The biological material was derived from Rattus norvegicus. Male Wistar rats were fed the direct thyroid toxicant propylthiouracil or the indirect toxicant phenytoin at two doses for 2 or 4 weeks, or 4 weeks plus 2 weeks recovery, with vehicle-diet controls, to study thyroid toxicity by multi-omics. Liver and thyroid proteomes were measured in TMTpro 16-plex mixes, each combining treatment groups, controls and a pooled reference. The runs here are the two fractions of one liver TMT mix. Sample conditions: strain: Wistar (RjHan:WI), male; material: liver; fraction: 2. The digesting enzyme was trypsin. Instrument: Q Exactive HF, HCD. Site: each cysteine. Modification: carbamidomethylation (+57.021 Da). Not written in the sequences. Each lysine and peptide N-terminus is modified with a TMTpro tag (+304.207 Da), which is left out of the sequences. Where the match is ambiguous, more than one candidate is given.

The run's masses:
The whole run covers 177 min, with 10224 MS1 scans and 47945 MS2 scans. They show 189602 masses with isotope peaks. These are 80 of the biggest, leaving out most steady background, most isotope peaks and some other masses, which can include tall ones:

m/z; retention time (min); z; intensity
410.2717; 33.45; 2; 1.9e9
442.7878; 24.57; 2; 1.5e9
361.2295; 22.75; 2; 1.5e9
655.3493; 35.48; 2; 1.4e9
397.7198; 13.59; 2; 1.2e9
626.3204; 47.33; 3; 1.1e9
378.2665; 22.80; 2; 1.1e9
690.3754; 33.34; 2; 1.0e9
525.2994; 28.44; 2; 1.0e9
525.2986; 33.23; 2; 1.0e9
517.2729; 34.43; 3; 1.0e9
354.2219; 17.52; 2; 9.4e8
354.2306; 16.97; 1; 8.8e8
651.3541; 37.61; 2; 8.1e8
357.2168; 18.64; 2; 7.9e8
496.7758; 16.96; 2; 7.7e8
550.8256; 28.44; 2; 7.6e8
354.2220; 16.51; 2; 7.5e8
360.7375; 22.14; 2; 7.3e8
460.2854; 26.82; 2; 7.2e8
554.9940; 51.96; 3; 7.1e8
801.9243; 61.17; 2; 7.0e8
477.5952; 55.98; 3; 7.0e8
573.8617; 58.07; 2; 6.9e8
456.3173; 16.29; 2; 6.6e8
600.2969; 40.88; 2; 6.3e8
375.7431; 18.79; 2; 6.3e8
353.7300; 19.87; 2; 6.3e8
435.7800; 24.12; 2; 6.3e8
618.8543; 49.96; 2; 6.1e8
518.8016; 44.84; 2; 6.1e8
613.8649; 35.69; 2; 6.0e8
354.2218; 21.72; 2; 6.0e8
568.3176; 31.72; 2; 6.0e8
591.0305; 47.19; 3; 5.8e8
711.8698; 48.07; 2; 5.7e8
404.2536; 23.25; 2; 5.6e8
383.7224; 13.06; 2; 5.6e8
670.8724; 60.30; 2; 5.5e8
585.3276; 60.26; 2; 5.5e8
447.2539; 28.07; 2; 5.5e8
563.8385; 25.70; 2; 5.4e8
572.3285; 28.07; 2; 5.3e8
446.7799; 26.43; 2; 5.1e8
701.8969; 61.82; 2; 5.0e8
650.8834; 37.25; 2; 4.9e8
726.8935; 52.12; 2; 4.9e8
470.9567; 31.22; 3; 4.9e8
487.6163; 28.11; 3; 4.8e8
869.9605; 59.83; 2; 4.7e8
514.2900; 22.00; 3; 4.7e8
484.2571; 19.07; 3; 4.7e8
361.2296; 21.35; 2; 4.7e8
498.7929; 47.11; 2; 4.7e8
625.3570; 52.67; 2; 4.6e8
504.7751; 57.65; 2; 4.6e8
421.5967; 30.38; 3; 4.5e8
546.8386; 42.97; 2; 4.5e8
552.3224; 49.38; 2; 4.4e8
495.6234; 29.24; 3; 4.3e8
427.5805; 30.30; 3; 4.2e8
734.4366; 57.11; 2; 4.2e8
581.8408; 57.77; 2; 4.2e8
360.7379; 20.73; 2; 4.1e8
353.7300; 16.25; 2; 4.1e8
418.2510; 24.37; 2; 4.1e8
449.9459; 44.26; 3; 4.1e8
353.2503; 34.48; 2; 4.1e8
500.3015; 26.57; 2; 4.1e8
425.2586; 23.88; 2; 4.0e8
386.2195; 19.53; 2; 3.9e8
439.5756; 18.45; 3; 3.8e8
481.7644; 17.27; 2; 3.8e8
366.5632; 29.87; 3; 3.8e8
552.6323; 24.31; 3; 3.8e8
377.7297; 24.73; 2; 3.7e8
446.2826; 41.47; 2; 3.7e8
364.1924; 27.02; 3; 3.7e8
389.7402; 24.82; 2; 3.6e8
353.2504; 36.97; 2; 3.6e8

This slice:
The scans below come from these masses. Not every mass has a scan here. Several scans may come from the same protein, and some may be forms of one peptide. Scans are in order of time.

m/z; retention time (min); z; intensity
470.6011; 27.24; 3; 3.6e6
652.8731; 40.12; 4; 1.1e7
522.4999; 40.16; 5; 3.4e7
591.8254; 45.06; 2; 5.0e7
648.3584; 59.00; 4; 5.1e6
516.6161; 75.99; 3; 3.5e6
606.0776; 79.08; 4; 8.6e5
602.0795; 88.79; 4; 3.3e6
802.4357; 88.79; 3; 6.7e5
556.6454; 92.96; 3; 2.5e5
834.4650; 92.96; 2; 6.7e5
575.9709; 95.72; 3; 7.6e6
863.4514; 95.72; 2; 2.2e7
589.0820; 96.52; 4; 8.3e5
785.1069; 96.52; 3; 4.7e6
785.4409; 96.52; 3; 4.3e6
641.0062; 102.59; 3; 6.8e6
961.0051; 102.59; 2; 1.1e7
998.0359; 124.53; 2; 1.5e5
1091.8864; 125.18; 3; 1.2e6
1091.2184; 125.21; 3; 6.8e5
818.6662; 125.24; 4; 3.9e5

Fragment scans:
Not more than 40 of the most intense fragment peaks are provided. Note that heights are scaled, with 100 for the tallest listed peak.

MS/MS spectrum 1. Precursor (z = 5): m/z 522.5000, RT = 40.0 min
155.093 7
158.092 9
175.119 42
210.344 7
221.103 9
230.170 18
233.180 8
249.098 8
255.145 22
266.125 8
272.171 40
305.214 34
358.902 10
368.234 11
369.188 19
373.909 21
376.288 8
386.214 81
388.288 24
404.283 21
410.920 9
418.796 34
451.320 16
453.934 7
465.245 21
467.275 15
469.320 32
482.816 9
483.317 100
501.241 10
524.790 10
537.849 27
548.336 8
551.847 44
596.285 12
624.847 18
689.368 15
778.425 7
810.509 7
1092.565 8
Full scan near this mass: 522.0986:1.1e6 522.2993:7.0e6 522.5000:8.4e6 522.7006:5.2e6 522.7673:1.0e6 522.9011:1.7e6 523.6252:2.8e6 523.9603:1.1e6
Identified fragments: 175.119 is y1 +R, 272.171 is y2 +P, 386.214 is y3 +N, 501.241 is y4 +D, 467.275 is y5 2+ +K, 524.790 is y6 2+ +D, 624.847 is y8 2+ +SL, 689.368 is y9 2+ +E, 404.283 is b1 +V, 418.796 is b2 2+ +K, 483.317 is b3 2+ +E, 551.847 is b4 2+ +H, 368.234 is b4 3+, 410.920 is b5 3+ +Q, 453.934 is b6 3+ +E, 158.092 is y1-NH3, 255.145 is y2-NH3, 369.188 is y3-NH3, 376.288 is a1, 266.125 is int HQ, 548.336 is int DK, 305.214 is tag ion
Best hit: VKEHQESLDKDNPR at M+1
Estimated probability: 0.99
Source protein: Cytochrome P450 2C11 (Cyp2c11, P08683)

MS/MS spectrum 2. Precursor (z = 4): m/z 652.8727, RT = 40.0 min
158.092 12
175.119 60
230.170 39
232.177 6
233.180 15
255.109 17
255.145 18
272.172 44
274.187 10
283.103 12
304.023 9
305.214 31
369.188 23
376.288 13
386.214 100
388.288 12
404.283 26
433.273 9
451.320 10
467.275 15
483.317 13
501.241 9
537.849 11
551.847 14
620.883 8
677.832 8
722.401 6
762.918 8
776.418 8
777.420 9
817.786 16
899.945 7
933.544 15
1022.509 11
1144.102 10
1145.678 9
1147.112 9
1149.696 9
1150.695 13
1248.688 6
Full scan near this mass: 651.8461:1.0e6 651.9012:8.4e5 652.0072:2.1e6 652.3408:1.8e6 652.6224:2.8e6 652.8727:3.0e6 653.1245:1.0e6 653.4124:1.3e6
Identified fragments: 175.119 is y1 +R, 272.172 is y2 +P, 386.214 is y3 +N, 501.241 is y4 +D, 933.544 is y5 +K, 467.275 is y5 2+, 1248.688 is y8 +SLD, 404.283 is b1 +V, 483.317 is b3 2+ +KE, 551.847 is b4 2+ +H, 158.092 is y1-NH3, 255.145 is y2-NH3, 369.188 is y3-NH3, 376.288 is a1, 305.214 is tag ion
Best hit: VKEHQESLDKDNPR at M+1
Estimated probability: 0.99
Source protein: Cytochrome P450 2C11 (Cyp2c11, P08683)

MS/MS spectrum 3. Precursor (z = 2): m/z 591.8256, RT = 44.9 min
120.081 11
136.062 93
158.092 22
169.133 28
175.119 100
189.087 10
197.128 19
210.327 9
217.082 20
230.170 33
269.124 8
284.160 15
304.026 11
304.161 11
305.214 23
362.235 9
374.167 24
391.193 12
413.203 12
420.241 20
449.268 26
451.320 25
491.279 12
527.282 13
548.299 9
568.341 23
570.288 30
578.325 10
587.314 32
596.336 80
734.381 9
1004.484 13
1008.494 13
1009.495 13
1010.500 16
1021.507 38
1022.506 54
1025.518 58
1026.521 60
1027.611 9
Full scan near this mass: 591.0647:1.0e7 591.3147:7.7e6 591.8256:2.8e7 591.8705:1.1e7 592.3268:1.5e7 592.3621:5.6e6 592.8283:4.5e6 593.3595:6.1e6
Identified fragments: 175.119 is y1 +R, 304.161 is y2 +E, 391.193 is y3 +S, 587.314 is y5 +PV, 734.381 is y6 +F, 362.235 is b1 +G, 449.268 is b2 +S, 596.336 is b3 +F, 158.092 is y1-NH3, 374.167 is y3-NH3, 570.288 is y5-NH3, 578.325 is b3-H2O, 568.341 is a3, 284.160 is int PVS, 413.203 is int PVSE, 120.081 is Imm-F, 305.214 is tag ion
Best hit: GSFPVSER
Estimated probability: 0.99
Source protein: Cytochrome P450 2C11 (Cyp2c11, P08683)

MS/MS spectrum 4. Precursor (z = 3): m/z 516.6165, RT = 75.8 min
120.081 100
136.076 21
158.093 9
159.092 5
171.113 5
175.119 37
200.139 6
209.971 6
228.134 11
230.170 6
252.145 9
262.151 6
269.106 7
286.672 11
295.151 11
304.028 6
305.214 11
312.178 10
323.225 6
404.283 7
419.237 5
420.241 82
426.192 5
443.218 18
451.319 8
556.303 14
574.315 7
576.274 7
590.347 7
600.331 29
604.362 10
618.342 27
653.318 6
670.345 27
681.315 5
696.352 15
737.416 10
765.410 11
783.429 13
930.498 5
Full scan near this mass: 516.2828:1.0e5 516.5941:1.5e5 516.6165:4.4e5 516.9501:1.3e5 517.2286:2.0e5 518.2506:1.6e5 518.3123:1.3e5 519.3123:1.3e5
Identified fragments: 175.119 is y1 +R, 312.178 is y2 +H, 443.218 is y3 +M, 556.303 is y4 +L, 670.345 is y5 +N, 783.429 is y6 +L, 930.498 is y7 +F, 420.241 is b1 +D, 618.342 is b3 +PT, 765.410 is b4 +F, 158.093 is y1-NH3, 295.151 is y2-NH3, 426.192 is y3-NH3, 653.318 is y5-NH3, 600.331 is b3-H2O, 590.347 is a3, 737.416 is a4, 200.139 is int LN-CO, 228.134 is int LN, 269.106 is int MH, 120.081 is Imm-F, 305.214 is tag ion
Best hit: DPTFLNLMHR
Estimated probability: 0.99
Source protein: Cytochrome P450 2C11 (Cyp2c11, P08683)

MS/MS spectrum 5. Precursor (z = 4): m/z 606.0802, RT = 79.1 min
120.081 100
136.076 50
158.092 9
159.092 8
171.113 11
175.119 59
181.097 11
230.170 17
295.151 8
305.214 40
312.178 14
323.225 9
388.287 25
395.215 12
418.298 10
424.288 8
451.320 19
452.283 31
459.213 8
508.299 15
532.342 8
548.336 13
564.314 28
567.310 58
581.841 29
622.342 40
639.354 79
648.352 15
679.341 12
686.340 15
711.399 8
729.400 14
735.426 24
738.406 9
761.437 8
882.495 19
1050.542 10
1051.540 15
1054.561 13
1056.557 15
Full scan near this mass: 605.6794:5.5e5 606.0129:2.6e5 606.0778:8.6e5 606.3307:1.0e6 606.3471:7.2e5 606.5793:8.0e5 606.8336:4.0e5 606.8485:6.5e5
Identified fragments: 175.119 is y1 +R, 312.178 is y2 +H, 459.213 is y3 +M(+15.99), 686.340 is y5 +NL, 452.283 is b1 +F, 567.310 is b2 +D, 581.841 is b4 2+ +YK, 639.354 is b5 2+ +D, 738.406 is b7 2+ +PT, 158.092 is y1-NH3, 295.151 is y2-NH3, 395.215 is y3-CH4SO, 508.299 is y4-CH4SO, 622.342 is y5-CH4SO, 735.426 is y6-CH4SO, 882.495 is y7-CH4SO, 729.400 is b7-H2O 2+, 424.288 is a1, 548.336 is int KD, 711.399 is int DYK, 120.081 is Imm-F, 136.076 is Imm-Y, 305.214 is tag ion
Best hit: FDYKDPTFLNLM(+15.99)HR
Estimated probability: 0.99
Source protein: Cytochrome P450 2C11 (Cyp2c11, P08683)

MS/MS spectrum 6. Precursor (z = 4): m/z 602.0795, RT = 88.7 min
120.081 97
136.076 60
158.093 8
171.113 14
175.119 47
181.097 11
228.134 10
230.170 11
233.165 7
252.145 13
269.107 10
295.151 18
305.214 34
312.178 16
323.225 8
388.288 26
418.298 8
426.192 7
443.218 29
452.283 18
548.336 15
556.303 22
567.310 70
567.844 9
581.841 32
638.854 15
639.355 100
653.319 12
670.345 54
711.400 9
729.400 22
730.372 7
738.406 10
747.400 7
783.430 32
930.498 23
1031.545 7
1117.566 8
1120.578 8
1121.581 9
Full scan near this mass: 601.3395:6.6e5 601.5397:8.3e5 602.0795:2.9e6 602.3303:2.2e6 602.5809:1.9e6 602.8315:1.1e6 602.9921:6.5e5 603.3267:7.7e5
Against scan 5, this peptide measures about 16.00 Da lighter. The peaks in common include scan 5's b1, b2, b4 2+, b5 2+, b7 2+, y1 and y2. Moved by the same mass: that scan's y3 to 443.218, y5 to 670.345.
Identified fragments: 175.119 is y1 +R, 312.178 is y2 +H, 443.218 is y3 +M, 556.303 is y4 +L, 670.345 is y5 +N, 783.430 is y6 +L, 930.498 is y7 +F, 1031.545 is y8 +T, 452.283 is b1 +F, 567.310 is b2 +D, 730.372 is b3 +Y, 581.841 is b4 2+ +K, 639.355 is b5 2+ +D, 738.406 is b7 2+ +PT, 158.093 is y1-NH3, 295.151 is y2-NH3, 426.192 is y3-NH3, 653.319 is y5-NH3, 729.400 is b7-H2O 2+, 228.134 is int LN, 269.107 is int MH, 548.336 is int KD, 711.400 is int DYK, 120.081 is Imm-F, 136.076 is Imm-Y, 305.214 is tag ion
Best hit: FDYKDPTFLNLMHR
Estimated probability: 0.99
Source protein: Cytochrome P450 2C11 (Cyp2c11, P08683)

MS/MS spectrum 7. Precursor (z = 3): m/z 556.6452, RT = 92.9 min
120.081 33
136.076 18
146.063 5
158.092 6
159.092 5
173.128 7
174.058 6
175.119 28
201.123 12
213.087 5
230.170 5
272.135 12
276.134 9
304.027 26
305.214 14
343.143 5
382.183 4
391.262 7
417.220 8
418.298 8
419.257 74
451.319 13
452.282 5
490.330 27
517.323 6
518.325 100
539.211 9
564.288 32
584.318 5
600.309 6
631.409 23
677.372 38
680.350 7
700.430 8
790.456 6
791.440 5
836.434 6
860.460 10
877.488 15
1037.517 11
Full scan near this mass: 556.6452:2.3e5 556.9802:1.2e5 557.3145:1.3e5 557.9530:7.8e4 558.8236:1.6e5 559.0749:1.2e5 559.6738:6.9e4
Identified fragments: 175.119 is y1 +R, 417.220 is y3 +QN, 564.288 is y4 +F, 677.372 is y5 +I, 790.456 is y6 +I, 877.488 is y7 +S, 1037.517 is y8 +C, 419.257 is b1 +N, 518.325 is b2 +V, 631.409 is b3 +I, 791.440 is b4 +C, 158.092 is y1-NH3, 272.135 is y2-NH3, 860.460 is b5-H2O, 391.262 is a1, 490.330 is a2, 173.128 is int SI-CO, 201.123 is int SI, 276.134 is int FQ, 120.081 is Imm-F, 305.214 is tag ion
Best hit: NVICSIIFQNR
Estimated probability: 0.99
Source protein: Cytochrome P450 2C11 (Cyp2c11, P08683) (or a close relative)

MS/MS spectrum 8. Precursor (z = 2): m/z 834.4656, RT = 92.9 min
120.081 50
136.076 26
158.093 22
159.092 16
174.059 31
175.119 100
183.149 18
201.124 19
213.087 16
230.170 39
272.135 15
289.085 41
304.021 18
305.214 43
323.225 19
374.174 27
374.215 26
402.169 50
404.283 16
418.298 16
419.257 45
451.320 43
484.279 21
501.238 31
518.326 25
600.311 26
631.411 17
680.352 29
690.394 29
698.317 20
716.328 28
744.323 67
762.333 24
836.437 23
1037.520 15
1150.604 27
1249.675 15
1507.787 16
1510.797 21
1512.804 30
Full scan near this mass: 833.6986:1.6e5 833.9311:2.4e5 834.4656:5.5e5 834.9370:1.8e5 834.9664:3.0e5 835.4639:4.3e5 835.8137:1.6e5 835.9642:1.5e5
The same neutral mass as scan 7, at another charge and at about the same time. Shared peaks include that scan's b1, b2, b3, y1 and y8.
Identified fragments: 175.119 is y1 +R, 1037.520 is y8, 1150.604 is y9 +I, 1249.675 is y10 +V, 419.257 is b1 +N, 518.326 is b2 +V, 631.411 is b3 +I, 158.093 is y1-NH3, 272.135 is y2-NH3, 120.081 is Imm-F, 305.214 is tag ion
Best hit: NVICSIIFQNR
Estimated probability: 0.75
Other candidates: other [0.25]
Source protein: Cytochrome P450 2C11 (Cyp2c11, P08683) (or a close relative), if the peptide is right

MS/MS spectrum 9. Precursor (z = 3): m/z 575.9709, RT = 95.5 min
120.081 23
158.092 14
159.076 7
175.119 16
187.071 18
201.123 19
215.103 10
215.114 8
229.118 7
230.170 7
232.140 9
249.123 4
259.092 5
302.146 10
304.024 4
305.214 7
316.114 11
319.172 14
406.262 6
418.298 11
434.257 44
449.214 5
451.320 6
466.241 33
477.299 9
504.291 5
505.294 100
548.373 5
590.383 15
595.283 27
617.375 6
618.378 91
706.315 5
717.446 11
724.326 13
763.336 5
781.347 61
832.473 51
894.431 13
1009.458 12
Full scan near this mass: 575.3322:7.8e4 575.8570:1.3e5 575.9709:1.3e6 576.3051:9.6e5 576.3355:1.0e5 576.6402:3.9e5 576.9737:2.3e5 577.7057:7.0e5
Identified fragments: 175.119 is y1 +R, 232.140 is y2 +G, 319.172 is y3 +S, 466.241 is y4 +F, 595.283 is y5 +E, 724.326 is y6 +E, 781.347 is y7 +G, 894.431 is y8 +L, 1009.458 is y9 +D, 434.257 is b1 +E, 505.294 is b2 +A, 618.378 is b3 +L, 717.446 is b4 +V, 832.473 is b5 +D, 158.092 is y1-NH3, 215.114 is y2-NH3, 302.146 is y3-NH3, 449.214 is y4-NH3, 706.315 is y6-H2O, 763.336 is y7-H2O, 406.262 is a1, 477.299 is a2, 590.383 is a3, 159.076 is int GE-CO, 187.071 is int GE, 201.123 is int DL-CO, 215.103 is int VD, 229.118 is int DL, 259.092 is int EE, 316.114 is int GEE, 120.081 is Imm-F, 305.214 is tag ion
Best hit: EALVDLGEEFSGR
Estimated probability: 0.99
Source protein: Cytochrome P450 2C11 (Cyp2c11, P08683)

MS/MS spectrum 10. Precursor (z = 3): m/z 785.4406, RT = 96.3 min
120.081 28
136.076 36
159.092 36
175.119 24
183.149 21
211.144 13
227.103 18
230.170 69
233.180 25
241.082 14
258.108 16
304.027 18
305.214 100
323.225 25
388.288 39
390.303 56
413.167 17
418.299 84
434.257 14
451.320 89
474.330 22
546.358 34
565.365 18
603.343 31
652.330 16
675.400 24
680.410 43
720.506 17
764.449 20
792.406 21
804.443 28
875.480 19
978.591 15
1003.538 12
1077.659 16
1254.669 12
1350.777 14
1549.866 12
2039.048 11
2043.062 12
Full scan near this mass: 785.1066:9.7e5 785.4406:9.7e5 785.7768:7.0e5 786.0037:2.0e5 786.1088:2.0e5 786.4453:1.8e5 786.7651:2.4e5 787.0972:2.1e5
Identified fragments: 451.320 is y1 +K, 720.506 is y3 +LR, 978.591 is y5 +EE, 1077.659 is y6 +V, 1350.777 is y8 +CL, 1549.866 is y10 +AQ, 418.299 is b1 +I, 546.358 is b2 +Q, 675.400 is b3 +E, 804.443 is b4 +E, 875.480 is b5 +A, 1003.538 is b6 +Q, 390.303 is a1, 305.214 is tag ion
Best hit: IQEEAQCLVEELRK at M+1
Estimated probability: 0.99
Source protein: Cytochrome P450 2C11 (Cyp2c11, P08683) (or a close relative)

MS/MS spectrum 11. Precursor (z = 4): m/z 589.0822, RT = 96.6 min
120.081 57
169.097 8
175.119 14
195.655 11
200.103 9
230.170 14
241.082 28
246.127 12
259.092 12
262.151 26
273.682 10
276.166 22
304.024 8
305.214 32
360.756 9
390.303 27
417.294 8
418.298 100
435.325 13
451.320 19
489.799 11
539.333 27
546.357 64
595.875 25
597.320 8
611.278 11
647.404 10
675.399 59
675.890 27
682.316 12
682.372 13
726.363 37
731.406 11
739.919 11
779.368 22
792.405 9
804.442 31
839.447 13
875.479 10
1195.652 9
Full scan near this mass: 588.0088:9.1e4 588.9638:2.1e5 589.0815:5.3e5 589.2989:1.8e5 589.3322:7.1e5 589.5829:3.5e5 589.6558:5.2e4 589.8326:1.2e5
Identified fragments: 451.320 is y1 +K, 360.756 is y3 2+ +LR, 489.799 is y5 2+ +EE, 539.333 is y6 2+ +V, 595.875 is y7 2+ +L, 675.890 is y8 2+ +C, 739.919 is y9 2+ +Q, 418.298 is b1 +I, 546.357 is b2 +Q, 675.399 is b3 +E, 804.442 is b4 +E, 875.479 is b5 +A, 731.406 is y9-NH3 2+, 390.303 is a1, 647.404 is a3, 200.103 is int AQ, 241.082 is int EE-H2O, 259.092 is int EE, 305.214 is tag ion
Best hit: IQEEAQCLVEELRK
Estimated probability: 0.99
Source protein: Cytochrome P450 2C11 (Cyp2c11, P08683) (or a close relative)

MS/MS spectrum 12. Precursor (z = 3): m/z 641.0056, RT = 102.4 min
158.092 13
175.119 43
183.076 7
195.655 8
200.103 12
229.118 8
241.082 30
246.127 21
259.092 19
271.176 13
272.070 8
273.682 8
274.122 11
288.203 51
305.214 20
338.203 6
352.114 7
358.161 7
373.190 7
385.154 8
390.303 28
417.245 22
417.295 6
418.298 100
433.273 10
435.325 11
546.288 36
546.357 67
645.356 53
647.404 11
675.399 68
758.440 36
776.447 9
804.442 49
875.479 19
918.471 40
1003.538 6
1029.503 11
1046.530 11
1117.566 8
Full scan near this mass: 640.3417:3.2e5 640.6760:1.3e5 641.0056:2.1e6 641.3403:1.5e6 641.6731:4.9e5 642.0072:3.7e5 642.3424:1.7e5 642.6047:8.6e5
Relative to scan 11, this peptide measures about 432.30 Da lighter. Shared peaks include scan 11's b1, b2, b3, b4 and b5.
Identified fragments: 175.119 is y1 +R, 288.203 is y2 +L, 417.245 is y3 +E, 546.288 is y4 +E, 645.356 is y5 +V, 758.440 is y6 +L, 918.471 is y7 +C, 1046.530 is y8 +Q, 1117.566 is y9 +A, 418.298 is b1 +I, 546.357 is b2 +Q, 675.399 is b3 +E, 804.442 is b4 +E, 875.479 is b5 +A, 1003.538 is b6 +Q, 158.092 is y1-NH3, 271.176 is y2-NH3, 1029.503 is y8-NH3, 390.303 is a1, 647.404 is a3, 776.447 is a4, 200.103 is int AQ, 229.118 is int VE, 241.082 is int EE-H2O, 246.127 is int CL-CO, 259.092 is int EE, 274.122 is int CL, 358.161 is int VEE, 373.190 is int CLV, 305.214 is tag ion
Best hit: IQEEAQCLVEELR
Estimated probability: 0.99
Source protein: Cytochrome P450 2C11 (Cyp2c11, P08683) (or a close relative)

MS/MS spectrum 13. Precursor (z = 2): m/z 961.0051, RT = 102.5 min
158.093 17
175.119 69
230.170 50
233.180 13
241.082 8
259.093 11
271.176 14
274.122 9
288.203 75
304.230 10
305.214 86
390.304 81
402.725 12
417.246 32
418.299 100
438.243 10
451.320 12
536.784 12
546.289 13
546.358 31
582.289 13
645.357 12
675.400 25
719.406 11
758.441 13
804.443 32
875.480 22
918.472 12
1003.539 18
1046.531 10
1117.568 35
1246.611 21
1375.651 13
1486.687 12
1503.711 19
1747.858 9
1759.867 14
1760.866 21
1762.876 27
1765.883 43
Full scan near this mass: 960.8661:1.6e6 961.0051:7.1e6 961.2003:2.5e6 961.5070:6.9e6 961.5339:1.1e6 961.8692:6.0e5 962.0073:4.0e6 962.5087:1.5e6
Same neutral mass as scan 12, at another charge and at about the same time. Shared peaks include that scan's y2, y3, y4, y5, y6, y7, y8 and y9.
Identified fragments: 175.119 is y1 +R, 288.203 is y2 +L, 417.246 is y3 +E, 546.289 is y4 +E, 645.357 is y5 +V, 758.441 is y6 +L, 918.472 is y7 +C, 1046.531 is y8 +Q, 1117.568 is y9 +A, 1246.611 is y10 +E, 1375.651 is y11 +E, 1503.711 is y12 +Q, 418.299 is b1 +I, 546.358 is b2 +Q, 675.400 is b3 +E, 804.443 is b4 +E, 875.480 is b5 +A, 1003.539 is b6 +Q, 158.093 is y1-NH3, 271.176 is y2-NH3, 1486.687 is y12-NH3, 390.304 is a1, 241.082 is int EE-H2O, 259.093 is int EE, 274.122 is int CL, 305.214 is tag ion
Best hit: IQEEAQCLVEELR
Estimated probability: 0.99
Source protein: Cytochrome P450 2C11 (Cyp2c11, P08683) (or a close relative)

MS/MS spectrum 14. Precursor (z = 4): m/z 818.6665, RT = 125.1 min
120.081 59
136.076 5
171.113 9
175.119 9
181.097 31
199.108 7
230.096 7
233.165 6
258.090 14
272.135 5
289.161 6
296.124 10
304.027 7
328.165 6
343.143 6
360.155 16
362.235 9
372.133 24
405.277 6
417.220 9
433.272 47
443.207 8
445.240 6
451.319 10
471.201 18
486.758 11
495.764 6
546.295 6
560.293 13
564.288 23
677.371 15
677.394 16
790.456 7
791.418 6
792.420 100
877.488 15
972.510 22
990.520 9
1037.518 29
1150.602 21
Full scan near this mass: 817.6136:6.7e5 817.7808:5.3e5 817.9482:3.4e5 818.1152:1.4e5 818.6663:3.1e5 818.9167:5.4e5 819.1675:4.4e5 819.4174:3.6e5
Relative to scan 7, this peptide measures about 1603.72 Da heavier. The peaks in common include scan 7's y1, y3, y4, y5, y6, y7 and y8.
Identified fragments: 175.119 is y1 +R, 289.161 is y2 +N, 417.220 is y3 +Q, 564.288 is y4 +F, 677.371 is y5 +I, 790.456 is y6 +I, 877.488 is y7 +S, 1037.518 is y8 +C, 1150.602 is y9 +I, 362.235 is b1 +G, 433.272 is b2 +A, 677.394 is b4 +PF, 792.420 is b5 +D, 990.520 is b7 +PT, 272.135 is y2-NH3, 972.510 is b7-H2O, 405.277 is a2, 171.113 is int LG, 181.097 is int PT-H2O, 199.108 is int PT, 230.096 is int PC-CO, 258.090 is int PC, 360.155 is int PFD, 372.133 is int PCN, 471.201 is int PCNV, 120.081 is Imm-F
Best hit: GAPFDPTFILGCAPCNVICSIIFQNR
Estimated probability: 0.99
Source protein: Cytochrome P450 2C11 (Cyp2c11, P08683)

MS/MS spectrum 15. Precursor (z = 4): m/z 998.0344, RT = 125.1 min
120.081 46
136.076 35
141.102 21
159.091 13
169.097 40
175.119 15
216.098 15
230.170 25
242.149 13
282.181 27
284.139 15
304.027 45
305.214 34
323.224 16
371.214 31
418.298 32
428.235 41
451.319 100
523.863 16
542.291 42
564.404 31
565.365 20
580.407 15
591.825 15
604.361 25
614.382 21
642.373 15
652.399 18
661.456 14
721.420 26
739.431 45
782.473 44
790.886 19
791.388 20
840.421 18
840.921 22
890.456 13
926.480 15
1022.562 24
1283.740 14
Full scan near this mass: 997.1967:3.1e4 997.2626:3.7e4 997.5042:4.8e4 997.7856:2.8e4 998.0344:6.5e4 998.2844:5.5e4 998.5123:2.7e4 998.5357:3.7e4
Identified fragments: 451.319 is y1 +K, 564.404 is y2 +L, 1283.740 is y9, 642.373 is y9 2+, 418.298 is b1 +L, 565.365 is b2 +F, 652.399 is b3 +S, 739.431 is b4 +S, 1022.562 is b6 +PW, 721.420 is b4-H2O, 282.181 is int PAI, 120.081 is Imm-F, 136.076 is Imm-Y, 159.091 is Imm-W, 305.214 is tag ion
Best hit: LFSSPWLQVCNTFPAIIDYFPGSHNQVLK at M+2
Estimated probability: 0.85
Other candidates: other [0.15]
Source protein: Cytochrome P450 2C11 (Cyp2c11, P08683)

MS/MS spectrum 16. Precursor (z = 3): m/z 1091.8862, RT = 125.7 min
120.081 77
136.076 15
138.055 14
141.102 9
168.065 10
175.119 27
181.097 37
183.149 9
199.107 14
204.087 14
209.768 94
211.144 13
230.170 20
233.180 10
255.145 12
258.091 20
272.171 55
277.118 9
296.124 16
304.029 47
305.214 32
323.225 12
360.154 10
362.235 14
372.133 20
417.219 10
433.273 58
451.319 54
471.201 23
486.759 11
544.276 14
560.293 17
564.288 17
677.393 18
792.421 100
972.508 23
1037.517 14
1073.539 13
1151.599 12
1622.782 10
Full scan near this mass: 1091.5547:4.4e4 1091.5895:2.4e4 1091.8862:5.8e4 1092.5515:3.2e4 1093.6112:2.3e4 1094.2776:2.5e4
Identified fragments: 175.119 is y1 +R, 417.219 is y3 +QN, 564.288 is y4 +F, 1037.517 is y8, 362.235 is b1 +G, 433.273 is b2 +A, 677.393 is b4 +PF, 792.421 is b5 +D, 972.508 is b7-H2O, 360.154 is int PFD, 372.133 is int PCN, 471.201 is int PCNV, 120.081 is Imm-F, 305.214 is tag ion
Best hit: GAPFDPTFILGCAPCNVICSIIFQNR at M+2
Estimated probability: 0.90
Source protein: Cytochrome P450 2C11 (Cyp2c11, P08683)

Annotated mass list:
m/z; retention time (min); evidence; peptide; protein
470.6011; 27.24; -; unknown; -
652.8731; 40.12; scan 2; VKEHQESLDKDNPR at M+1; Cyp2c11
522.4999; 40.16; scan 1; VKEHQESLDKDNPR at M+1; Cyp2c11
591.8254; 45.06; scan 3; GSFPVSER; Cyp2c11
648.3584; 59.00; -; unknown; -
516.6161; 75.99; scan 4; DPTFLNLMHR; Cyp2c11
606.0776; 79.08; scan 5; FDYKDPTFLNLM(+15.99)HR; Cyp2c11
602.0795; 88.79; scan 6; FDYKDPTFLNLMHR; Cyp2c11
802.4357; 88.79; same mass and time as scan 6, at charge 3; FDYKDPTFLNLMHR; Cyp2c11
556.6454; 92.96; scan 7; NVICSIIFQNR; Cyp2c11 (or a close relative)
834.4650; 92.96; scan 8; NVICSIIFQNR (uncertain); Cyp2c11 (or a close relative), if the peptide is right
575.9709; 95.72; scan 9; EALVDLGEEFSGR; Cyp2c11
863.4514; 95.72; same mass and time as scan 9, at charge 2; EALVDLGEEFSGR; Cyp2c11
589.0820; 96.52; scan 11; IQEEAQCLVEELRK; Cyp2c11 (or a close relative)
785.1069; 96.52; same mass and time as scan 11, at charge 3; IQEEAQCLVEELRK; Cyp2c11 (or a close relative)
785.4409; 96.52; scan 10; IQEEAQCLVEELRK at M+1; Cyp2c11 (or a close relative)
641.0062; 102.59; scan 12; IQEEAQCLVEELR; Cyp2c11 (or a close relative)
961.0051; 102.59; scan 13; IQEEAQCLVEELR; Cyp2c11 (or a close relative)
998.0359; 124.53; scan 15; LFSSPWLQVCNTFPAIIDYFPGSHNQVLK at M+2; Cyp2c11
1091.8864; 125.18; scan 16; GAPFDPTFILGCAPCNVICSIIFQNR at M+2; Cyp2c11
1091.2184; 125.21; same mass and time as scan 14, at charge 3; GAPFDPTFILGCAPCNVICSIIFQNR; Cyp2c11
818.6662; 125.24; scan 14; GAPFDPTFILGCAPCNVICSIIFQNR; Cyp2c11

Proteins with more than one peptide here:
- Scans 1, 2, 3, 4, 5, 6, 7, 9, 10, 11, 12, 13, 14, 15 and 16: 10 peptides of Cytochrome P450 2C11 (Cyp2c11, P08683). These scans cover residues 85-105, 145-158, 161-200, 207-235 and 248-261 of its 500 residues. 3 of the peptides could also come from a close relative. Scan 8 may belong here too.